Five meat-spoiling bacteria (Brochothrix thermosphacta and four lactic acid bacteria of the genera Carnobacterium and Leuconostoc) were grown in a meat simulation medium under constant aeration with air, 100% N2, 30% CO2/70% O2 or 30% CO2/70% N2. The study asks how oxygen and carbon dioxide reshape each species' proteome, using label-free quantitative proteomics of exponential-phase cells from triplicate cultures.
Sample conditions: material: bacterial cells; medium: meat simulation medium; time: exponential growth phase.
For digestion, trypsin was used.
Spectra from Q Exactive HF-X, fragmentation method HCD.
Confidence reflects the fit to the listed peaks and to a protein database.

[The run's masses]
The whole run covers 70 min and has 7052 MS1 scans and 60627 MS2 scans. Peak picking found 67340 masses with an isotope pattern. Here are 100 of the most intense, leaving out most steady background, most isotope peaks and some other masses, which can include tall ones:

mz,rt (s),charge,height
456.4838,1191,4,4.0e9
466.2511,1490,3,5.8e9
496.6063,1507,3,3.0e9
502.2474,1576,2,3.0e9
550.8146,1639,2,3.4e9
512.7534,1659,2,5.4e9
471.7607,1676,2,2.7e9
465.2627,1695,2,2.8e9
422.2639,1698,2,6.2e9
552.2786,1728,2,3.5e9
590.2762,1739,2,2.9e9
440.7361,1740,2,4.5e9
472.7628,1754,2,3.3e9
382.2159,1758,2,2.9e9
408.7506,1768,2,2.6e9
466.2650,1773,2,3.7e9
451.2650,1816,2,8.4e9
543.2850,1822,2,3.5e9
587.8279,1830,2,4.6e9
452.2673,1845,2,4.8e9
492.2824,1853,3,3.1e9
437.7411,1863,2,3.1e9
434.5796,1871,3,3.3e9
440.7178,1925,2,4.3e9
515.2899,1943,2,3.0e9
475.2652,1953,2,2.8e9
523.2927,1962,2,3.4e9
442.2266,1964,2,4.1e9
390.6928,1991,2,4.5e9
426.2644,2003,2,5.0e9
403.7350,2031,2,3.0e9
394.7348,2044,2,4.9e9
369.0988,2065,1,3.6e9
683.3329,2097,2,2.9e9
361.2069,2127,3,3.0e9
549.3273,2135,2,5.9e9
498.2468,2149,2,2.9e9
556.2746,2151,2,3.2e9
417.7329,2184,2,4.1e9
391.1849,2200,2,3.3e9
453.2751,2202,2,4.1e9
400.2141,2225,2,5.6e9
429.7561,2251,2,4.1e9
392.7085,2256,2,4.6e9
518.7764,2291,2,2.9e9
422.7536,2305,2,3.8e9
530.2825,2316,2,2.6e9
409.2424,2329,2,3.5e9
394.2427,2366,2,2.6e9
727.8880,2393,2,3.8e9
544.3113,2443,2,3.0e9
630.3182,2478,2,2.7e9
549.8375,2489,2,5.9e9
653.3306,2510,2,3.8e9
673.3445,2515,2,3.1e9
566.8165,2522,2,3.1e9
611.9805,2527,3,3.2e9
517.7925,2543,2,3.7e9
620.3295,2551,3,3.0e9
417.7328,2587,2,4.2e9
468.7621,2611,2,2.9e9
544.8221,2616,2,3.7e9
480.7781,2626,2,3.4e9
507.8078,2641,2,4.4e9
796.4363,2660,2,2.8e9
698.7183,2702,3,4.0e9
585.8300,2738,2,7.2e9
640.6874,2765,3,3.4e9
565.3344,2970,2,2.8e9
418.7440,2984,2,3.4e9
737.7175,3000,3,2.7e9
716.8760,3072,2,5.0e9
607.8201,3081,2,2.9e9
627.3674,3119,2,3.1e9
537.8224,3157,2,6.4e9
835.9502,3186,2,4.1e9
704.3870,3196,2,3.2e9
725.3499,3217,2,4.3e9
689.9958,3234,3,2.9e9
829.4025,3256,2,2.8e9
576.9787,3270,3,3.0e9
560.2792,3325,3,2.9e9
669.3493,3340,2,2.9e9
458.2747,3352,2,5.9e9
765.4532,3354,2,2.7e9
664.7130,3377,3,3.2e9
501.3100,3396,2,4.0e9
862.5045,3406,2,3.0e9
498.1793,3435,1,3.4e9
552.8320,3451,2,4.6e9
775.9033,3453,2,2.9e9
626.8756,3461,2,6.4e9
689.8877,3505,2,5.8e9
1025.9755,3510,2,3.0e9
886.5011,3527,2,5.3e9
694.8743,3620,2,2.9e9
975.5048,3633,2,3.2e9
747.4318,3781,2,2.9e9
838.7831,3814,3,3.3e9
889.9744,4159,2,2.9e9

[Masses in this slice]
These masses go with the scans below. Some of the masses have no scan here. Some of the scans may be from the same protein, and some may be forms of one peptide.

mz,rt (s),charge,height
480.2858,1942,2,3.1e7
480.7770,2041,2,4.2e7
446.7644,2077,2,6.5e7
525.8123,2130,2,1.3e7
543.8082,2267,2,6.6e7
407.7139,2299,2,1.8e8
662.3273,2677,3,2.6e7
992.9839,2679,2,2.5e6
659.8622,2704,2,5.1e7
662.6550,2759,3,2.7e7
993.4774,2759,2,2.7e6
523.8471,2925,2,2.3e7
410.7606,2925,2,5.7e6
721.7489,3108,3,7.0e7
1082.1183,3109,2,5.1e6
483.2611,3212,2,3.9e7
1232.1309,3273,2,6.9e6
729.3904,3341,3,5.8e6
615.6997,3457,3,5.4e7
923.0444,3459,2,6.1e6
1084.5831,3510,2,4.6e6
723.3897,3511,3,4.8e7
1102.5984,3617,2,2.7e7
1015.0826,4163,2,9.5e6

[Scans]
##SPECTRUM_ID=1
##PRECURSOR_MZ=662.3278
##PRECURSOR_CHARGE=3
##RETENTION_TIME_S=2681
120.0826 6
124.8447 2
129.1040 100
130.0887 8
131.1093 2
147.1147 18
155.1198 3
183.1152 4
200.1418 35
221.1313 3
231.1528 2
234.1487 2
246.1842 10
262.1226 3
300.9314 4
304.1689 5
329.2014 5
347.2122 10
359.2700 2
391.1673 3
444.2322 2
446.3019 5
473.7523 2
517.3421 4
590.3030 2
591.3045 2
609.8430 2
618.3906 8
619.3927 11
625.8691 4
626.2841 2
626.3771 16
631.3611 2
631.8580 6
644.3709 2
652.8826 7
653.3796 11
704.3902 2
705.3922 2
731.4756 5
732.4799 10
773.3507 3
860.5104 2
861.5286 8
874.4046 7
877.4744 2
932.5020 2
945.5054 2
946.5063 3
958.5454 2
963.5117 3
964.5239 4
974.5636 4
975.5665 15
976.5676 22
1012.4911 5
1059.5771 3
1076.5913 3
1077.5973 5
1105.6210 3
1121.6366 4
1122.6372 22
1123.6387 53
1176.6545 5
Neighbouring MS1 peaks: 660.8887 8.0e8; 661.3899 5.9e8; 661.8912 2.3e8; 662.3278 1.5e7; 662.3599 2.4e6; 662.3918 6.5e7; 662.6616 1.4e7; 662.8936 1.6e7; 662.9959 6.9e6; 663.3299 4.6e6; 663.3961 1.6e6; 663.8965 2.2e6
Best hit: LQHVFTDNGVTFYNDSK
Estimated probability: 90%
From: UDP-N-acetylmuramoylalanine--D-glutamate ligase (murD, A0AB35FYL0)
Ion assignments: 147.1147 y1, 234.1487 y2, 626.2841 y5, 773.3507 y6, 874.4046 y7, 1012.4911 b9, 129.1040 y1-H2O, 130.0887 y1-NH3, 304.1689 b5-H2O 2+, 120.0826 F immonium
Further peaks fit a co-eluting peptide: AKFNEITASLVK (2+, m/z 660.88): 200.1418 b2, 246.1842 y2, 347.2122 b3, 359.2700 y3, 446.3019 y4, 517.3421 y5, 590.3030 b5, 618.3906 y6, 731.4756 y7, 974.5636 y9, 1121.6366 y10

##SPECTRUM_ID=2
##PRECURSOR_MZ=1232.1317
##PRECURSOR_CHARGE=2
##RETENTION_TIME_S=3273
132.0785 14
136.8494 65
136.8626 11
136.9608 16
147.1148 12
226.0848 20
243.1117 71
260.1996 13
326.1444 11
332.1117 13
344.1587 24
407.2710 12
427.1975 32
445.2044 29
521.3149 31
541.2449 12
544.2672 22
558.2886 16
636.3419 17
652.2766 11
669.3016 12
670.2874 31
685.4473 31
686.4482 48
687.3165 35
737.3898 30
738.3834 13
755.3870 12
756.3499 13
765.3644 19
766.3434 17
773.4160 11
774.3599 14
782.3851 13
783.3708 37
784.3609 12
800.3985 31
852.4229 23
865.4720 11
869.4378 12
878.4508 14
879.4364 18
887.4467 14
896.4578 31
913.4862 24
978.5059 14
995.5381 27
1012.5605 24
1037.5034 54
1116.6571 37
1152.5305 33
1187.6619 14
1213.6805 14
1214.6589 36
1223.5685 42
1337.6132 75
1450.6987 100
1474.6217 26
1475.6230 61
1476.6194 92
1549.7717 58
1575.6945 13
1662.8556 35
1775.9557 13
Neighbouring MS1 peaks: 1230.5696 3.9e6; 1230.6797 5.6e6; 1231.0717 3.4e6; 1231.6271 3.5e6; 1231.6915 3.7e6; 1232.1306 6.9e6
Best hit: NQTTNQLLVLNADGQDTDDFIK
Estimated probability: 90%
From: UDP-N-acetylmuramoylalanine--D-glutamate ligase (murD, A0AB35FYL0)
Ion assignments: 147.1148 y1, 260.1996 y2, 407.2710 y3, 738.3834 y6, 243.1117 b2, 344.1587 b3, 445.2044 b4, 687.3165 b6, 800.3985 b7, 913.4862 b8, 1012.5605 b9, 226.0848 b2-NH3, 427.1975 b4-H2O, 541.2449 b5-H2O, 669.3016 b6-H2O, 670.2874 b6-NH3, 782.3851 b7-H2O, 783.3708 b7-NH3, 896.4578 b8-NH3, 995.5381 b9-NH3, 332.1117 internal DTD

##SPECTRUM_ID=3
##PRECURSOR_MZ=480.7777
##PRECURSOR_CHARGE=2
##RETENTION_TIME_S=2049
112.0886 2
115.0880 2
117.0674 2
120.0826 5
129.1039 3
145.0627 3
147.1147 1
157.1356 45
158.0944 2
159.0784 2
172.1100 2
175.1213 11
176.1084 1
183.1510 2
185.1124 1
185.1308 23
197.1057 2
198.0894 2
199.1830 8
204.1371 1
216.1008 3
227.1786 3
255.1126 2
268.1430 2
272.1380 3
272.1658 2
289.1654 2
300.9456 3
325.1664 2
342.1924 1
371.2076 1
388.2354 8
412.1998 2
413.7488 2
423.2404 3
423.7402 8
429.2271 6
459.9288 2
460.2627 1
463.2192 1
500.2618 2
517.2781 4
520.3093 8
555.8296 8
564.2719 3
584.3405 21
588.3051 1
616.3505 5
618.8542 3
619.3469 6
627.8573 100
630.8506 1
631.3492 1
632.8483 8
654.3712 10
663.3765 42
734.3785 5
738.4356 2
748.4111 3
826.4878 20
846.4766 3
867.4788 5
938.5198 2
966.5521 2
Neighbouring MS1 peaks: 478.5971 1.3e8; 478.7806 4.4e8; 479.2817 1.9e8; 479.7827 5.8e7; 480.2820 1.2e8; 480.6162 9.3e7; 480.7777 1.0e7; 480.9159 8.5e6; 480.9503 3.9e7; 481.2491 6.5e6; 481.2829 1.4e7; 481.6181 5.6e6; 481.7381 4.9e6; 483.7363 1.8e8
Best hit: LIAVTGSN(+0.98)GK
Estimated probability: 40%
From: UDP-N-acetylmuramoylalanine--D-glutamate ligase (murD, A0AB35FYL0), if the peptide is right
Ion assignments: 147.1147 y1, 204.1371 y2, 463.2192 y5, 564.2719 y6, 734.3785 y8, 227.1786 b2, 129.1039 y1-H2O, 199.1830 a2

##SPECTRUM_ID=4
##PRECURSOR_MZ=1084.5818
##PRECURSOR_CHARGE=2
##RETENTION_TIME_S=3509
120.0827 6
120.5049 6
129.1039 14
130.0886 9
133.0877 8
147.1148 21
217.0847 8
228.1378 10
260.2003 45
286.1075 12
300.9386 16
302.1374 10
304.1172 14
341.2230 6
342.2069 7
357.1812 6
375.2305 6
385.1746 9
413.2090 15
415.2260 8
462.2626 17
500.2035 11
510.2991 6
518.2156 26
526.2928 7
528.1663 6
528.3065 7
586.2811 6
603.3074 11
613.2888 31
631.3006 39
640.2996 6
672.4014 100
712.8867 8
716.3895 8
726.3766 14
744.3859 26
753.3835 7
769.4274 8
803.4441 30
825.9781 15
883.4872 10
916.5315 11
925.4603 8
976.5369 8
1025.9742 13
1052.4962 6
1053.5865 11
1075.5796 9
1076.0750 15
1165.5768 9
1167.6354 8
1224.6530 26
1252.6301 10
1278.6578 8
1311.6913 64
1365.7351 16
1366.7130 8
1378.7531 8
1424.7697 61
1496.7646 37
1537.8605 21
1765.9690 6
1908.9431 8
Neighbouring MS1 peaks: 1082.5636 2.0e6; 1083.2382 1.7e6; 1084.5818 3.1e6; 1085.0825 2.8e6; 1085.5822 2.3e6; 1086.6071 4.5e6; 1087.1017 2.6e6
Best hit: TDSVDLIISGNHLMPLSDIK
Estimated probability: 99%
From: UDP-N-acetylmuramoylalanine--D-glutamate ligase (murD, A0AB35FYL0)
Ion assignments: 147.1148 y1, 260.2003 y2, 375.2305 y3, 462.2626 y4, 672.4014 y6, 803.4441 y7, 916.5315 y8, 1053.5865 y9, 1167.6354 y10, 1224.6530 y11, 1311.6913 y12, 1424.7697 y13, 712.8867 y13 2+, 1537.8605 y14, 769.4274 y14 2+, 825.9781 y15 2+, 1765.9690 y16, 883.4872 y16 2+, 976.5369 y18 2+, 217.0847 b2, 304.1172 b3, 518.2156 b5, 631.3006 b6, 744.3859 b7, 1252.6301 b12, 1365.7351 b13, 1496.7646 b14, 1908.9431 b18, 129.1039 y1-H2O, 130.0886 y1-NH3, 286.1075 b3-H2O, 385.1746 b4-H2O, 500.2035 b5-H2O, 613.2888 b6-H2O, 726.3766 b7-H2O, 603.3074 a6, 716.3895 a7, 1075.5796 prec-H2O 2+, 1076.0750 prec-NH3 2+, 302.1374 internal DSV, 342.2069 internal DLI, 413.2090 internal PLSD, 415.2260 internal SVDL, 526.2928 internal PLSDI

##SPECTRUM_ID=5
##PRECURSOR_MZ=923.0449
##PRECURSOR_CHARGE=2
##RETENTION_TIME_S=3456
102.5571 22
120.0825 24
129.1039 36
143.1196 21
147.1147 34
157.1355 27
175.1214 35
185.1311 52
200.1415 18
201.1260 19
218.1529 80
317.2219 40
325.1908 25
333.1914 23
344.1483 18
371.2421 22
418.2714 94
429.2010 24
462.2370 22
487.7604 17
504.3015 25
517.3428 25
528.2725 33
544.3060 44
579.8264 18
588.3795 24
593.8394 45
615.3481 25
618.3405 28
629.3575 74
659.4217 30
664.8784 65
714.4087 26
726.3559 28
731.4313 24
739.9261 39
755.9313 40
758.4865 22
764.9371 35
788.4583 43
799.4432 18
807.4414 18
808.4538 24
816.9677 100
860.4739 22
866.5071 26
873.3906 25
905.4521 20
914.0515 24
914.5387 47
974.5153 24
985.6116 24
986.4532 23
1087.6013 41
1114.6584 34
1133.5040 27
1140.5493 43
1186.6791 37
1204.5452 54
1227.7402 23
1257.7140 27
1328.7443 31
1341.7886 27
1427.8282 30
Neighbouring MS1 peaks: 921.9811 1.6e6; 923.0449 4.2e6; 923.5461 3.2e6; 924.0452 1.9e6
Best hit: LVGPHNLENIVAAVTVAK
Estimated probability: 99%
From: UDP-N-acetylmuramoylalanine--D-glutamate ligase (murD, A0AB35FYL0)
Ion assignments: 147.1147 y1, 218.1529 y2, 317.2219 y3, 418.2714 y4, 517.3428 y5, 588.3795 y6, 659.4217 y7, 758.4865 y8, 985.6116 y10, 1114.6584 y11, 1227.7402 y12, 1341.7886 y13, 739.9261 y14 2+, 788.4583 y15 2+, 816.9677 y16 2+, 866.5071 y17 2+, 504.3015 b5, 618.3405 b6, 731.4313 b7, 860.4739 b8, 974.5153 b9, 487.7604 b9 2+, 1087.6013 b10, 544.3060 b10 2+, 1186.6791 b11, 593.8394 b11 2+, 1257.7140 b12, 629.3575 b12 2+, 1328.7443 b13, 664.8784 b13 2+, 1427.8282 b14, 714.4087 b14 2+, 764.9371 b15 2+, 129.1039 y1-H2O, 200.1415 y2-H2O, 201.1260 y2-NH3, 808.4538 y16-NH3 2+, 755.9313 b15-H2O 2+, 914.0515 prec-H2O 2+, 914.5387 prec-NH3 2+
Further peaks fit a co-eluting peptide: ALVDEIAM(+15.99)LM(+15.99)TYEASR (2+, m/z 922.95): 175.1214 y1, 185.1311 b2, 333.1914 y3, 462.2370 y4, 528.2725 b5, 726.3559 y6, 873.3906 y7, 1133.5040 y9, 1204.5452 y10

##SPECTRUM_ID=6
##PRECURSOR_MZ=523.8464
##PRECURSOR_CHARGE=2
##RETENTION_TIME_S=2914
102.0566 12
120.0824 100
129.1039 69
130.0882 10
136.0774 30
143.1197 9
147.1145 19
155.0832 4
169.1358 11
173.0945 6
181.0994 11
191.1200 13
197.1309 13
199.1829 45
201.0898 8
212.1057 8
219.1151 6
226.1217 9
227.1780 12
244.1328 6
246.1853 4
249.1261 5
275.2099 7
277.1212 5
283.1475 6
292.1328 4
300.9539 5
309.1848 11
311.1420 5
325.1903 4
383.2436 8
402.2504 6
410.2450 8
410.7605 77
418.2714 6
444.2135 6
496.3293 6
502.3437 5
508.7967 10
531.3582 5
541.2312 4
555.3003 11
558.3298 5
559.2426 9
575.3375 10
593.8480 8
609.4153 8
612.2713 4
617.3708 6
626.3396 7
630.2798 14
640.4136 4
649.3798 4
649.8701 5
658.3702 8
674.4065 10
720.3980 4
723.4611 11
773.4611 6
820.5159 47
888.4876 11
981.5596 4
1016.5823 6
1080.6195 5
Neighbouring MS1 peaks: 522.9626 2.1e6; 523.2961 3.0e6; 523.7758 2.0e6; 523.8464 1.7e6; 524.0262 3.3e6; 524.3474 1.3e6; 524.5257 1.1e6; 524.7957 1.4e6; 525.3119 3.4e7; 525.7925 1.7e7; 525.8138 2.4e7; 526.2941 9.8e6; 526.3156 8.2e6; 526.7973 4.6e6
Best hit: LLPNLLHVK
Estimated probability: 99%
From: UDP-N-acetylmuramoylalanine--D-glutamate ligase (murD, A0AB35FYL0)
Ion assignments: 147.1145 y1, 246.1853 y2, 383.2436 y3, 496.3293 y4, 609.4153 y5, 723.4611 y6, 820.5159 y7, 410.7605 y7 2+, 227.1780 b2, 129.1039 y1-H2O, 130.0882 y1-NH3, 402.2504 y7-NH3 2+, 199.1829 a2, 325.1903 internal LPN, 575.3375 internal PNLLH, 674.4065 internal PNLLHV

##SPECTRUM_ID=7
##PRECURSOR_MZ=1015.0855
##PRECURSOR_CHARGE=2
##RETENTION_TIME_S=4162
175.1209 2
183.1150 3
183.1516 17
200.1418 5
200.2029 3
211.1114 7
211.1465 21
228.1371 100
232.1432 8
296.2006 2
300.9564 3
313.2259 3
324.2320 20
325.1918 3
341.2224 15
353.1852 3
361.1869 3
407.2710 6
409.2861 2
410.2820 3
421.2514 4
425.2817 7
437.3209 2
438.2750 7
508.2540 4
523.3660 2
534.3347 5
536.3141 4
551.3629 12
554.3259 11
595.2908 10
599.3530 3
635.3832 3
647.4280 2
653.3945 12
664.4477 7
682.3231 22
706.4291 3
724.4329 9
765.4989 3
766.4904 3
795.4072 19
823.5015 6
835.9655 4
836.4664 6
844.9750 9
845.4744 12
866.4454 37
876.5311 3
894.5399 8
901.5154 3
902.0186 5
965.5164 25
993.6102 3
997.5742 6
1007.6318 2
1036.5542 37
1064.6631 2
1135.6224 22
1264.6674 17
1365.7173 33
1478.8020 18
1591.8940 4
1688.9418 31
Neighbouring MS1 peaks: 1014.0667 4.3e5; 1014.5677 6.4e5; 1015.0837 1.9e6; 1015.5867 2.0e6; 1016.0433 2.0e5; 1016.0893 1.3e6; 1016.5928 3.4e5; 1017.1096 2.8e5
Best hit: LNIPILTEVAVALSSFEGR
Estimated probability: 99%
From: UDP-N-acetylmuramoylalanine--D-glutamate ligase (murD, A0AB35FYL0)
Ion assignments: 175.1209 y1, 232.1432 y2, 361.1869 y3, 508.2540 y4, 595.2908 y5, 682.3231 y6, 795.4072 y7, 866.4454 y8, 965.5164 y9, 1036.5542 y10, 1135.6224 y11, 1264.6674 y12, 1365.7173 y13, 1478.8020 y14, 1591.8940 y15, 1688.9418 y16, 844.9750 y16 2+, 901.5154 y17 2+, 228.1371 b2, 341.2224 b3, 438.2750 b4, 551.3629 b5, 664.4477 b6, 765.4989 b7, 894.5399 b8, 993.6102 b9, 835.9655 y16-H2O 2+, 836.4664 y16-NH3 2+, 211.1114 b2-NH3, 421.2514 b4-NH3, 534.3347 b5-NH3, 876.5311 b8-H2O, 200.1418 a2, 313.2259 a3, 410.2820 a4, 523.3660 a5, 183.1516 internal IP-CO, 211.1465 internal IP, 324.2320 internal IPI, 325.1918 internal NIP, 425.2817 internal PILT, 437.3209 internal IPIL, 554.3259 internal PILTE, 653.3945 internal PILTEV, 845.4744 y16 2+ 13C, 902.0186 y17 2+ 13C

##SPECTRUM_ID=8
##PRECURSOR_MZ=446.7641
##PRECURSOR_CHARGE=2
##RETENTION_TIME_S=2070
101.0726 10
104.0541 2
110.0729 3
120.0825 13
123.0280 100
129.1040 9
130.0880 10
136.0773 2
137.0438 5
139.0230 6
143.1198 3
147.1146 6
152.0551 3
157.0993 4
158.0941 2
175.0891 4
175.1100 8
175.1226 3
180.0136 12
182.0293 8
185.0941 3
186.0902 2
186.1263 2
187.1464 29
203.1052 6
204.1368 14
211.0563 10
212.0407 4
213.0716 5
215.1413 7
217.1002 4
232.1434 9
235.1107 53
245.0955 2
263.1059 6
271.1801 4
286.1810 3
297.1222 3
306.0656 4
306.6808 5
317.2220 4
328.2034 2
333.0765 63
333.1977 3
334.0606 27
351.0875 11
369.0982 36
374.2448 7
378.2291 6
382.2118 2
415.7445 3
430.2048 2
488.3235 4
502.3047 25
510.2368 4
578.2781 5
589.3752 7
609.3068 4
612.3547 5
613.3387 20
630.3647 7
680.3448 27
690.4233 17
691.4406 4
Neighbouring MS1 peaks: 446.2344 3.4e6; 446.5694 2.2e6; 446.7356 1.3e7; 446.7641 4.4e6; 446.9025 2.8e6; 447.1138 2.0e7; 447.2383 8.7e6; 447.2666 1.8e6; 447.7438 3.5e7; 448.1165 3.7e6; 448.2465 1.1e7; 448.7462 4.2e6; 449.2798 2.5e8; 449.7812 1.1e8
Best hit: TTTTSLIR
Estimated probability: 50%
From: UDP-N-acetylmuramoylalanine--D-glutamate ligase (murD, A0AB35FYL0), if the peptide is right
Ion assignments: 488.3235 y4, 589.3752 y5, 690.4233 y6, 203.1052 b2, 158.0941 y1-NH3, 271.1801 y2-NH3, 286.1810 y5-H2O 2+, 185.0941 b2-H2O, 175.1100 a2

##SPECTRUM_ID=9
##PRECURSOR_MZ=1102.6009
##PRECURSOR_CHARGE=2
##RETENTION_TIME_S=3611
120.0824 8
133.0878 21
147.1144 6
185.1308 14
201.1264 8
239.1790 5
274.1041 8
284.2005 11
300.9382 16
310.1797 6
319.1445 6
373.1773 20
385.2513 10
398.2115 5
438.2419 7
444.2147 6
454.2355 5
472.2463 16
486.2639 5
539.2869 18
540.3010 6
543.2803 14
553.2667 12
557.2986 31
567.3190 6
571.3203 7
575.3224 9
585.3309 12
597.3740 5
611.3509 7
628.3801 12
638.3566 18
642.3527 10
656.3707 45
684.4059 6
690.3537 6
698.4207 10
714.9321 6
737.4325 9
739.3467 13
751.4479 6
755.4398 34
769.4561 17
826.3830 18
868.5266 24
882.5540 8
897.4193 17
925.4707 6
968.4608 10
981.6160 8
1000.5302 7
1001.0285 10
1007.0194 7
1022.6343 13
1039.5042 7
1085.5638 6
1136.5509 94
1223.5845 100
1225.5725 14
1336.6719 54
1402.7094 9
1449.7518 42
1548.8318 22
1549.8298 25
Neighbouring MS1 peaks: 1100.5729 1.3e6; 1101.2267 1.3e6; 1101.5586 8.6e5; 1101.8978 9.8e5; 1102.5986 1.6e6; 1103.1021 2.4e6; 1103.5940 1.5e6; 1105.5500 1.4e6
Best hit: LAVTGDVVLLSPAAASWDQYK
Estimated probability: 99%
From: UDP-N-acetylmuramoylalanine--D-glutamate ligase (murD, A0AB35FYL0)
Ion assignments: 147.1144 y1, 310.1797 y2, 438.2419 y3, 553.2667 y4, 739.3467 y5, 826.3830 y6, 897.4193 y7, 968.4608 y8, 1039.5042 y9, 1136.5509 y10, 1223.5845 y11, 1336.6719 y12, 1449.7518 y13, 1548.8318 y14, 185.1308 b2, 284.2005 b3, 385.2513 b4, 557.2986 b6, 656.3707 b7, 755.4398 b8, 868.5266 b9, 981.6160 b10, 539.2869 b6-H2O, 638.3566 b7-H2O, 737.4325 b8-H2O, 201.1264 internal VT, 373.1773 internal VTGD, 398.2115 internal PAAAS, 1549.8298 y14 13C

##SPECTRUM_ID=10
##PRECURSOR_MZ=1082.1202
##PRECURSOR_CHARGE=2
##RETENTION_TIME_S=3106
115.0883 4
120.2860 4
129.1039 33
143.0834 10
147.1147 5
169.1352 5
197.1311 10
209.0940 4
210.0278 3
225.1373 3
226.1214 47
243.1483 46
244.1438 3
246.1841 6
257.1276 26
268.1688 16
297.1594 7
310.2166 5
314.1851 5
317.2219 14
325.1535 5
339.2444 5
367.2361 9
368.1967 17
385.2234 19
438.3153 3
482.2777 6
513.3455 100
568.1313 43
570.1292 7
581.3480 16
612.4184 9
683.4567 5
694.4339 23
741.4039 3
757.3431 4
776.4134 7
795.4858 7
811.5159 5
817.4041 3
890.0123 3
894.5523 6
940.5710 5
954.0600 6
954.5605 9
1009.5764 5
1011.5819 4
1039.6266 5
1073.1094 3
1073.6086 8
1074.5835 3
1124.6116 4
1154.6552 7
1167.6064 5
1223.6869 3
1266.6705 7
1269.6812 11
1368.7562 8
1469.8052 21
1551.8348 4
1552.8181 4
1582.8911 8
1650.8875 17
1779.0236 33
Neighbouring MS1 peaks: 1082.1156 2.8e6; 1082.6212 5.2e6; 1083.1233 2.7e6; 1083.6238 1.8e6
Best hit: AANKPVITVDDVEQAVPVAVK
Estimated probability: 99%
From: UDP-N-acetylmuramoylalanine--D-glutamate ligase (murD, A0AB35FYL0)
Ion assignments: 147.1147 y1, 246.1841 y2, 317.2219 y3, 513.3455 y5, 612.4184 y6, 683.4567 y7, 811.5159 y8, 1039.6266 y10, 1154.6552 y11, 1269.6812 y12, 1368.7562 y13, 1469.8052 y14, 1582.8911 y15, 1779.0236 y17, 890.0123 y17 2+, 954.0600 y18 2+, 143.0834 b2, 257.1276 b3, 385.2234 b4, 482.2777 b5, 581.3480 b6, 694.4339 b7, 795.4858 b8, 894.5523 b9, 1009.5764 b10, 1124.6116 b11, 1223.6869 b12, 1551.8348 b15, 776.4134 b15 2+, 1650.8875 b16, 129.1039 y1-H2O, 368.1967 b4-NH3, 115.0883 a2, 1073.1094 prec-H2O 2+, 1073.6086 prec-NH3 2+, 169.1352 internal PV-CO, 197.1311 internal PV, 243.1483 internal NK, 268.1688 internal AVP, 310.2166 internal PVI, 314.1851 internal ANK, 367.2361 internal AVPV, 438.3153 internal KPVI, 954.5605 y18 2+ 13C

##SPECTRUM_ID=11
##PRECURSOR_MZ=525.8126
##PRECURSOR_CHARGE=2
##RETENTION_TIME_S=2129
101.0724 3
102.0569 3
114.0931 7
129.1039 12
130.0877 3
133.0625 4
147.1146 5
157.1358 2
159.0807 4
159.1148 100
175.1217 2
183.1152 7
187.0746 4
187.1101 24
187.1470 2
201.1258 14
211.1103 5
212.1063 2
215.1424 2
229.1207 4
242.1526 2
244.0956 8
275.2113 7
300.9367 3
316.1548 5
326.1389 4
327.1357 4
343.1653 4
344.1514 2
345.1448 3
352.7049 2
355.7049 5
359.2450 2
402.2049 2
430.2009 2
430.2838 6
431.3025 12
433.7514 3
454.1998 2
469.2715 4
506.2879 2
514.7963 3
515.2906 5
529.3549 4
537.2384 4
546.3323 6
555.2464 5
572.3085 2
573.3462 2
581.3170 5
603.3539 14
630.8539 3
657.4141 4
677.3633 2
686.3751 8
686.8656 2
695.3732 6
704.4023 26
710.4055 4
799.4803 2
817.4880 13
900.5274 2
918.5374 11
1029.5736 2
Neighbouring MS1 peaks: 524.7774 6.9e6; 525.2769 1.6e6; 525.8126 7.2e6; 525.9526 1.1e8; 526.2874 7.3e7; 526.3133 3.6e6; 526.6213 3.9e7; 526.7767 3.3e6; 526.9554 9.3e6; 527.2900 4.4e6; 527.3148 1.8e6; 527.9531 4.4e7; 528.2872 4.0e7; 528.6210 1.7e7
Best hit: LAGVHDVAIR
Estimated probability: 90%
From: UDP-N-acetylmuramoylalanine--D-glutamate ligase (murD, A0AB35FYL0)
Ion assignments: 175.1217 y1, 359.2450 y3, 573.3462 y5, 710.4055 y6, 355.7049 y6 2+, 433.7514 y8 2+, 469.2715 y9 2+, 242.1526 b3, 157.1358 a2

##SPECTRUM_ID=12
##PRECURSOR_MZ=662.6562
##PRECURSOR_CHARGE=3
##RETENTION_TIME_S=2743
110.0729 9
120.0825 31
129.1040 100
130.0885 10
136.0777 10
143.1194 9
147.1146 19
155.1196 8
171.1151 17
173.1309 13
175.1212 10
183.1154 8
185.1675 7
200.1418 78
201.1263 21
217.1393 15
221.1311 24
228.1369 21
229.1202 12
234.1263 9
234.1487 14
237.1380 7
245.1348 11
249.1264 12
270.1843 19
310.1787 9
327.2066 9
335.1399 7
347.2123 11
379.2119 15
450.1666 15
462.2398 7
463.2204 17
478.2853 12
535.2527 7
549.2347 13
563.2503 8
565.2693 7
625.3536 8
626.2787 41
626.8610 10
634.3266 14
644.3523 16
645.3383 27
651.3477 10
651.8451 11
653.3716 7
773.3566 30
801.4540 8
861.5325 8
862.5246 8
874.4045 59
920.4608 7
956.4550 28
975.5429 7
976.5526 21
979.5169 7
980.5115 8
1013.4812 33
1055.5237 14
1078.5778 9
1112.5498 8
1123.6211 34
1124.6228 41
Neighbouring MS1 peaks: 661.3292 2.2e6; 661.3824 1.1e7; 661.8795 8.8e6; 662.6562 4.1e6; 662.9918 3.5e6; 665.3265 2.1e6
Relative to scan 1, the neutral mass is about 0.99 Da heavier. Recurring here: that scan's y1, y2, y6 and y7. Shifted by that mass: that scan's b9 to 1013.4812.
Best hit: LQHVFTDN(+0.98)GVTFYNDSK
Estimated probability: 95%
From: UDP-N-acetylmuramoylalanine--D-glutamate ligase (murD, A0AB35FYL0)
Ion assignments: 147.1146 y1, 234.1487 y2, 463.2204 y4, 773.3566 y6, 874.4045 y7, 379.2119 b3, 478.2853 b4, 625.3536 b5, 956.4550 b8, 1013.4812 b9, 1112.5498 b10, 129.1040 y1-H2O, 130.0885 y1-NH3, 110.0729 H immonium, 120.0825 F immonium, 136.0777 Y immonium

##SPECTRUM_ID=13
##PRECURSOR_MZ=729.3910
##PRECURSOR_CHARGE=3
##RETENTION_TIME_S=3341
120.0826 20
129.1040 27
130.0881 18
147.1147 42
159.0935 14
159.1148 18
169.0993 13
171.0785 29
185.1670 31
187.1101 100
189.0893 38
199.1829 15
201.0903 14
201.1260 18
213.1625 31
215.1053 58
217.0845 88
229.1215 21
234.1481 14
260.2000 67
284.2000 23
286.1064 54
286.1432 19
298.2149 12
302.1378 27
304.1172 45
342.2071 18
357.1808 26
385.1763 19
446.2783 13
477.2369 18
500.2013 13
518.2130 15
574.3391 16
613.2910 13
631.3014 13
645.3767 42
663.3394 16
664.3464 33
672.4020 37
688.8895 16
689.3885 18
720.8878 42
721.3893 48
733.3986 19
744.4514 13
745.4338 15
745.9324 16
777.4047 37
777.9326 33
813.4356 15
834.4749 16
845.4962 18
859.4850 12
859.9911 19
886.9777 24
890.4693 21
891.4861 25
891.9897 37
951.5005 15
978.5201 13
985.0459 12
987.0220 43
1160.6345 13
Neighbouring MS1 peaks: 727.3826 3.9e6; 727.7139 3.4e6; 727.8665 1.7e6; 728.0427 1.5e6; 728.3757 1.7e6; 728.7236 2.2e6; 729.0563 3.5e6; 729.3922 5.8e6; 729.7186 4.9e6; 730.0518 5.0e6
Best hit: TDSVDLIISGNHLM(+15.99)PLSDIK via the M+2 peak
Estimated probability: 98%
From: UDP-N-acetylmuramoylalanine--D-glutamate ligase (murD, A0AB35FYL0)
Ion assignments: 147.1147 y1, 260.2000 y2, 672.4020 y6, 664.3464 y12 2+, 720.8878 y13 2+, 891.4861 y16 2+, 217.0845 b2, 304.1172 b3, 518.2130 b5, 631.3014 b6, 129.1040 y1-H2O, 130.0881 y1-NH3, 688.8895 y13-CH4SO 2+, 859.4850 y16-CH4SO 2+, 286.1064 b3-H2O, 385.1763 b4-H2O, 500.2013 b5-H2O, 613.2910 b6-H2O, 189.0893 a2, 302.1378 internal DSV, 342.2071 internal DLI, 689.3885 y13-CH4SO 2+ 13C, 721.3893 y13 2+ 13C, 859.9911 y16-CH4SO 2+ 13C, 891.9897 y16 2+ 13C

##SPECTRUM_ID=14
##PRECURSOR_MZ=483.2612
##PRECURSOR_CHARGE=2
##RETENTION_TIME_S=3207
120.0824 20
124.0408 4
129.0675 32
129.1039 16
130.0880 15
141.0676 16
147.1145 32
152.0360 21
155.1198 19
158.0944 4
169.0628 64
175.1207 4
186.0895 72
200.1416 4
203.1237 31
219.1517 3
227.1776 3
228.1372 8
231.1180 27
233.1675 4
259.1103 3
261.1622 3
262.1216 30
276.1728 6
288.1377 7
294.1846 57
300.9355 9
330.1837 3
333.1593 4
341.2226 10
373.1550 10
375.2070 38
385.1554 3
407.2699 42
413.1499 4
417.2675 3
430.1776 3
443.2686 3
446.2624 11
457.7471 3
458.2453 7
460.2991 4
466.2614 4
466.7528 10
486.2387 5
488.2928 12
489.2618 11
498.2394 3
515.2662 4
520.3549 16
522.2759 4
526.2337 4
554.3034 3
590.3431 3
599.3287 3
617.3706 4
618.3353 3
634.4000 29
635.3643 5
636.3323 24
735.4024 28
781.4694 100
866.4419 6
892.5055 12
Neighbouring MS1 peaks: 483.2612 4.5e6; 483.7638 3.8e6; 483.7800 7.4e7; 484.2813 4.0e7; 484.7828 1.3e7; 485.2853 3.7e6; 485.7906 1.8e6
Best hit: VMVFGWAR
Estimated probability: 99%
From: UDP-N-acetylmuramoylalanine--D-glutamate ligase (murD, A0AB35FYL0)
Ion assignments: 175.1207 y1, 489.2618 y4, 636.3323 y5, 735.4024 y6, 866.4419 y7, 231.1180 b2, 330.1837 b3, 158.0944 y1-NH3, 203.1237 a2, 120.0824 F immonium
Further peaks fit a co-eluting peptide: GQFNILFK (2+, m/z 483.78): 147.1145 y1, 186.0895 b2, 294.1846 y2, 333.1593 b3, 407.2699 y3, 520.3549 y4, 634.4000 y5, 781.4694 y6

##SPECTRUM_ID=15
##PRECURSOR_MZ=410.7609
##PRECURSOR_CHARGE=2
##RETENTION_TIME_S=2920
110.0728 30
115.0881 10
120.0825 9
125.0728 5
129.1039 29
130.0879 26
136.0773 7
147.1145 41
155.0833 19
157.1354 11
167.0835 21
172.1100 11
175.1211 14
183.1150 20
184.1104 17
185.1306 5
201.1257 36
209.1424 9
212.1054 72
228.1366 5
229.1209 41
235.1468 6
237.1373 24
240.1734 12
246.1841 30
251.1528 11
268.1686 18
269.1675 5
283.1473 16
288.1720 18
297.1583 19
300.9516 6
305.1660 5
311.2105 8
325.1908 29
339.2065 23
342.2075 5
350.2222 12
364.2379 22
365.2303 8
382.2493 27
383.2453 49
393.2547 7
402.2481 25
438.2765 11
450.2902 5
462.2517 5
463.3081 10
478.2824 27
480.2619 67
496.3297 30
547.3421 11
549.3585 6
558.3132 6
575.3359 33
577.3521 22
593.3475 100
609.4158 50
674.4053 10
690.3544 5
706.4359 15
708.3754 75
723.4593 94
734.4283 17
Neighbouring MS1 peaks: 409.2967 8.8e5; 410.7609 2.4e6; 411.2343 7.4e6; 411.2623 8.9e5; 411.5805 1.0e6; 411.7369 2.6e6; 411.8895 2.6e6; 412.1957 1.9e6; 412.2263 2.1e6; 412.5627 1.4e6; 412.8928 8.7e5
Relative to scan 6, the neutral mass is about 226.17 Da lighter. The two peak together, so the shorter may have broken off the longer in the ion source. Shared peaks include that scan's y1, y2, y3, y4, y5 and y6.
Best hit: PNLLHVK
Estimated probability: 99%
From: UDP-N-acetylmuramoylalanine--D-glutamate ligase (murD, A0AB35FYL0)
Ion assignments: 147.1145 y1, 246.1841 y2, 383.2453 y3, 496.3297 y4, 609.4158 y5, 723.4593 y6, 212.1054 b2, 325.1908 b3, 438.2765 b4, 575.3359 b5, 288.1720 b5 2+, 674.4053 b6, 129.1039 y1-H2O, 130.0879 y1-NH3, 706.4359 y6-NH3, 558.3132 b5-NH3, 184.1104 a2, 547.3421 a5, 402.2481 prec-NH3 2+, 209.1424 internal HV-CO, 228.1366 internal NL, 237.1373 internal HV, 251.1528 internal LH, 350.2222 internal LHV, 364.2379 internal LLH, 463.3081 internal LLHV, 478.2824 internal NLLH, 110.0728 H immonium

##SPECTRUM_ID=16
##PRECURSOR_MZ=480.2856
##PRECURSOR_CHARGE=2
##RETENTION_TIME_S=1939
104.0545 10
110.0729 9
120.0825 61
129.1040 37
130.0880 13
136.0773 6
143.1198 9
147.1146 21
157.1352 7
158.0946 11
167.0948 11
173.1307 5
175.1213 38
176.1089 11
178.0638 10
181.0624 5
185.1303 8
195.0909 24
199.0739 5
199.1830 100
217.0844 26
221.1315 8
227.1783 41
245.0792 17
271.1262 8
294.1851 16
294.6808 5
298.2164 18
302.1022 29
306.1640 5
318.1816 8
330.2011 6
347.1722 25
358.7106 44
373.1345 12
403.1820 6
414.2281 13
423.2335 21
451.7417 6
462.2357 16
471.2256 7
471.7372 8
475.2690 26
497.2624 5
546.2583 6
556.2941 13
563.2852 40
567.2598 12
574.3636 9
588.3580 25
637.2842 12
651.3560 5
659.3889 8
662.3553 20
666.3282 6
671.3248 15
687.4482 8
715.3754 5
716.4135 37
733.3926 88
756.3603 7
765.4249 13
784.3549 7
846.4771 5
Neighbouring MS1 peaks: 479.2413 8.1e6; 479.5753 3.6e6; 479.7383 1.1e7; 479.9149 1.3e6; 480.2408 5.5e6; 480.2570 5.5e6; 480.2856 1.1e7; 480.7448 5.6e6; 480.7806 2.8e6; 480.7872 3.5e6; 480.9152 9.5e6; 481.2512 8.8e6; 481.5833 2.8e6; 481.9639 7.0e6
Best hit: LIAVTGSNGK
Estimated probability: 99%
From: UDP-N-acetylmuramoylalanine--D-glutamate ligase (murD, A0AB35FYL0)
Ion assignments: 147.1146 y1, 318.1816 y3, 462.2357 y5, 563.2852 y6, 662.3553 y7, 733.3926 y8, 846.4771 y9, 227.1783 b2, 298.2164 b3, 129.1040 y1-H2O, 130.0880 y1-NH3, 546.2583 y6-NH3, 715.3754 y8-H2O, 199.1830 a2
Further peaks fit a co-eluting peptide: MRDYAFR (2+, m/z 479.74): 175.1213 y1, 403.1820 b3, 556.2941 y4, 637.2842 b5, 671.3248 y5, 784.3549 b6

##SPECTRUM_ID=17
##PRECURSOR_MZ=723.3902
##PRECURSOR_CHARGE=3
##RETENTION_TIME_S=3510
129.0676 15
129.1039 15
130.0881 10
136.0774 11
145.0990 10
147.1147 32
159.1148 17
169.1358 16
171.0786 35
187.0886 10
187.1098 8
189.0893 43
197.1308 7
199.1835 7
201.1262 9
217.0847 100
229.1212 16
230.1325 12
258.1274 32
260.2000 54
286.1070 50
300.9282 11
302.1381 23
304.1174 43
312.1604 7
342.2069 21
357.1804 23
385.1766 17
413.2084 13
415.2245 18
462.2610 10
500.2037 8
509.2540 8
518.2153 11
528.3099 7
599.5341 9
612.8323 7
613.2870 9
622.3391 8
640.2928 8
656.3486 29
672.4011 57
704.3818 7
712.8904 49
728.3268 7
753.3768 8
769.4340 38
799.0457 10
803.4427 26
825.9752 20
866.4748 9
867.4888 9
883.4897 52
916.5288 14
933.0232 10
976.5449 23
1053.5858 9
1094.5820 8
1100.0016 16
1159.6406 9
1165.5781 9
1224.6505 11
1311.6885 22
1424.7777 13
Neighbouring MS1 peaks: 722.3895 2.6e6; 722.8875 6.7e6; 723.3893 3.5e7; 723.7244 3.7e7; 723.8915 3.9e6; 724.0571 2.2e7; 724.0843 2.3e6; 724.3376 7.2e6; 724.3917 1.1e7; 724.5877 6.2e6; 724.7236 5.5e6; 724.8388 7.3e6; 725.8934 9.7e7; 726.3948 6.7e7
Same neutral mass as scan 4, in a different charge state and at about the same time. The peaks in common include that scan's y11, y12, y13, y13 2+, y14 2+, y15 2+, y16 2+ and y18 2+.
Best hit: TDSVDLIISGNHLMPLSDIK
Estimated probability: 99%
From: UDP-N-acetylmuramoylalanine--D-glutamate ligase (murD, A0AB35FYL0)
Ion assignments: 147.1147 y1, 260.2000 y2, 462.2610 y4, 672.4011 y6, 803.4427 y7, 916.5288 y8, 1053.5858 y9, 1224.6505 y11, 612.8323 y11 2+, 1311.6885 y12, 656.3486 y12 2+, 1424.7777 y13, 712.8904 y13 2+, 769.4340 y14 2+, 825.9752 y15 2+, 883.4897 y16 2+, 933.0232 y17 2+, 976.5449 y18 2+, 217.0847 b2, 304.1174 b3, 518.2153 b5, 129.1039 y1-H2O, 130.0881 y1-NH3, 704.3818 y13-NH3 2+, 286.1070 b3-H2O, 385.1766 b4-H2O, 500.2037 b5-H2O, 613.2870 b6-H2O, 189.0893 a2, 159.1148 internal SV-CO, 187.1098 internal SV, 201.1262 internal IS, 229.1212 internal DL, 302.1381 internal DSV, 342.2069 internal DLI, 413.2084 internal PLSD, 415.2245 internal SVDL

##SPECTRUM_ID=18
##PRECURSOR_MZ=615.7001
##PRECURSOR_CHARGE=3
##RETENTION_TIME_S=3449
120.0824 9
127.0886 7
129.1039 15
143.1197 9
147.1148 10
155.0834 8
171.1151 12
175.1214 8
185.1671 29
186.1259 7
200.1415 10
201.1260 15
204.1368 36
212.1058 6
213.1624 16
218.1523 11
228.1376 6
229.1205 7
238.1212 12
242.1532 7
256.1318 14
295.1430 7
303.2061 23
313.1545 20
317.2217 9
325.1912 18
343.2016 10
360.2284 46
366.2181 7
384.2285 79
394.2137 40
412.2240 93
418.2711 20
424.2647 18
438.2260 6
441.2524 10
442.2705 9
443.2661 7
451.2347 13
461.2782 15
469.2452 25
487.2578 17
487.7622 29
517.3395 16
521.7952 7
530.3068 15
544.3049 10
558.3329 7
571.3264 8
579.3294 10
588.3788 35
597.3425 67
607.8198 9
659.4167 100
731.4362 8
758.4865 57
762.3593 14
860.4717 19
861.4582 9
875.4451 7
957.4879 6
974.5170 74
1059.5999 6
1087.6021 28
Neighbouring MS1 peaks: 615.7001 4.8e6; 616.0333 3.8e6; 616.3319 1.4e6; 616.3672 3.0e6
Same neutral mass as scan 5, at another charge and at about the same time. Shared peaks include that scan's y1, y2, y3, y4, y5, y6, y7 and y8.
Best hit: LVGPHNLENIVAAVTVAK
Estimated probability: 99%
From: UDP-N-acetylmuramoylalanine--D-glutamate ligase (murD, A0AB35FYL0)
Ion assignments: 147.1148 y1, 218.1523 y2, 317.2217 y3, 418.2711 y4, 517.3395 y5, 588.3788 y6, 659.4167 y7, 758.4865 y8, 213.1624 b2, 366.2181 b7 2+, 860.4717 b8, 974.5170 b9, 487.7622 b9 2+, 1087.6021 b10, 544.3049 b10 2+, 129.1039 y1-H2O, 200.1415 y2-H2O, 201.1260 y2-NH3, 957.4879 b9-NH3, 185.1671 a2, 242.1532 internal VAA, 343.2016 internal AAVT

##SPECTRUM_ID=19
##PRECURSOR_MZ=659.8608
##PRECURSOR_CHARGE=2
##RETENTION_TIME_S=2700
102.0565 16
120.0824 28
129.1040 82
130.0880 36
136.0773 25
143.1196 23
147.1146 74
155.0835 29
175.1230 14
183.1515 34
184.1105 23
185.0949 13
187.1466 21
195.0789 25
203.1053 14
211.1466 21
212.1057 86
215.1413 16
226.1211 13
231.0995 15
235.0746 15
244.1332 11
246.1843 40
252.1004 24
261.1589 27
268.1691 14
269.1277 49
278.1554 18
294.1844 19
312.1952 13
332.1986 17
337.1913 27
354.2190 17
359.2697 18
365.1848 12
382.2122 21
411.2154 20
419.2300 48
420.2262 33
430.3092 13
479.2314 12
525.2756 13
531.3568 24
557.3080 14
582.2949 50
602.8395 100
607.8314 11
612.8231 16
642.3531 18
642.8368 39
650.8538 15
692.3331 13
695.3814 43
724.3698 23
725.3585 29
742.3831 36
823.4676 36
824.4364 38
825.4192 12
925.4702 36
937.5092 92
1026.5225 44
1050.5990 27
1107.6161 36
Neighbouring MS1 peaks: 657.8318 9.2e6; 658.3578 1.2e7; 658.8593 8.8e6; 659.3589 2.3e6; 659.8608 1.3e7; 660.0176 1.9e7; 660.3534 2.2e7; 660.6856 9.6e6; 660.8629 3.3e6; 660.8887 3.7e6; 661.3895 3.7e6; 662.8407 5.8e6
Best hit: NPGINYETALVK
Estimated probability: 99%
From: UDP-N-acetylmuramoylalanine--D-glutamate ligase (murD, A0AB35FYL0)
Ion assignments: 147.1146 y1, 246.1843 y2, 359.2697 y3, 430.3092 y4, 531.3568 y5, 823.4676 y7, 937.5092 y8, 1050.5990 y9, 1107.6161 y10, 602.8395 y11 2+, 212.1057 b2, 269.1277 b3, 382.2122 b4, 129.1040 y1-H2O, 130.0880 y1-NH3, 195.0789 b2-NH3, 252.1004 b3-NH3, 365.1848 b4-NH3, 479.2314 b5-NH3, 184.1105 a2, 354.2190 a4, 650.8538 prec-H2O 2+, 155.0835 internal PG, 203.1053 internal ET-CO, 231.0995 internal ET, 268.1691 internal PGI, 102.0565 E immonium, 136.0773 Y immonium

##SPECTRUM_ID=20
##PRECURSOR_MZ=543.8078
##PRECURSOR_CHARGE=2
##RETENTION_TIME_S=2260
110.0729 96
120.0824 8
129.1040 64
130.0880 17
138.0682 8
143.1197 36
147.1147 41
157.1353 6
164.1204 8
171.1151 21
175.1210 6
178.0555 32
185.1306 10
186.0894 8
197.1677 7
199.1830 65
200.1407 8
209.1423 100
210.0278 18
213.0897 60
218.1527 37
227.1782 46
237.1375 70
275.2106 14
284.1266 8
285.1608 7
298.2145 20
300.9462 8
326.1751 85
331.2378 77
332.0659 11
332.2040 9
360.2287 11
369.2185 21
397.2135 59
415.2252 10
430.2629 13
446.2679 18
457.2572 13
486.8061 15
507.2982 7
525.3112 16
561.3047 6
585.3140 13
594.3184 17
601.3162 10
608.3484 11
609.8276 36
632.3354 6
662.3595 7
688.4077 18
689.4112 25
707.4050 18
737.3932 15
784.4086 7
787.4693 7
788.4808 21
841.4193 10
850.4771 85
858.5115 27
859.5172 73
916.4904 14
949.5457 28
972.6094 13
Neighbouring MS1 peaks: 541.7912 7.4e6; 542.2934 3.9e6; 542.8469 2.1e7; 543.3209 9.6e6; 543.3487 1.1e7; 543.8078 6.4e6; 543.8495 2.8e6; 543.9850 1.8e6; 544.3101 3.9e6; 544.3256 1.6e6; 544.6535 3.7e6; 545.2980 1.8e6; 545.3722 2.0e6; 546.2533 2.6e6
Best hit: HVLETFGGVK
Estimated probability: 99%
From: UDP-N-acetylmuramoylalanine--D-glutamate ligase (murD, A0AB35FYL0)
Ion assignments: 147.1147 y1, 360.2287 y4, 507.2982 y5, 608.3484 y6, 737.3932 y7, 850.4771 y8, 949.5457 y9, 237.1375 b2, 784.4086 b7, 129.1040 y1-H2O, 130.0880 y1-NH3, 209.1423 a2, 110.0729 H immonium, 120.0824 F immonium

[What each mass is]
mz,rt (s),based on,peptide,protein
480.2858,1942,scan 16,LIAVTGSNGK,murD
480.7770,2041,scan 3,LIAVTGSN(+0.98)GK (only a guess),"murD, if the peptide is right"
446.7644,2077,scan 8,TTTTSLIR (uncertain),"murD, if the peptide is right"
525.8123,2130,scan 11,LAGVHDVAIR,murD
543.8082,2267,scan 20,HVLETFGGVK,murD
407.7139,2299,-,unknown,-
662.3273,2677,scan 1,LQHVFTDNGVTFYNDSK,murD
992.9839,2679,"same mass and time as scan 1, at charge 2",LQHVFTDNGVTFYNDSK,murD
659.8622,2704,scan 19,NPGINYETALVK,murD
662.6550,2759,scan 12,LQHVFTDN(+0.98)GVTFYNDSK,murD
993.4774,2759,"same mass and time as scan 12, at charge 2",LQHVFTDN(+0.98)GVTFYNDSK,murD
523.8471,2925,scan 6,LLPNLLHVK,murD
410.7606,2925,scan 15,PNLLHVK,murD
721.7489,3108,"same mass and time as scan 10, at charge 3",AANKPVITVDDVEQAVPVAVK,murD
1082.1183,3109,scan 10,AANKPVITVDDVEQAVPVAVK,murD
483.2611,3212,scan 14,VMVFGWAR,murD
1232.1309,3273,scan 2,NQTTNQLLVLNADGQDTDDFIK,murD
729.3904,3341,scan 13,TDSVDLIISGNHLM(+15.99)PLSDIK via the M+2 peak,murD
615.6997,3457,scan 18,LVGPHNLENIVAAVTVAK,murD
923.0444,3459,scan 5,LVGPHNLENIVAAVTVAK,murD
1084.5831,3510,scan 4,TDSVDLIISGNHLMPLSDIK,murD
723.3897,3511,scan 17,TDSVDLIISGNHLMPLSDIK,murD
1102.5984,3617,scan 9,LAVTGDVVLLSPAAASWDQYK,murD
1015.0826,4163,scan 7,LNIPILTEVAVALSSFEGR,murD

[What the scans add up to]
- Scans 1, 2, 4, 5, 6, 7, 9, 10, 11, 12, 13, 14, 15, 16, 17, 18, 19 and 20: 14 peptides of UDP-N-acetylmuramoylalanine--D-glutamate ligase (murD, A0AB35FYL0). These scans cover residues 11-18, 77-88, 93-121, 211-232, 252-309, 312-328, 362-370 and 388-429 of its 448 residues. Scans 3 and 8 may belong here too.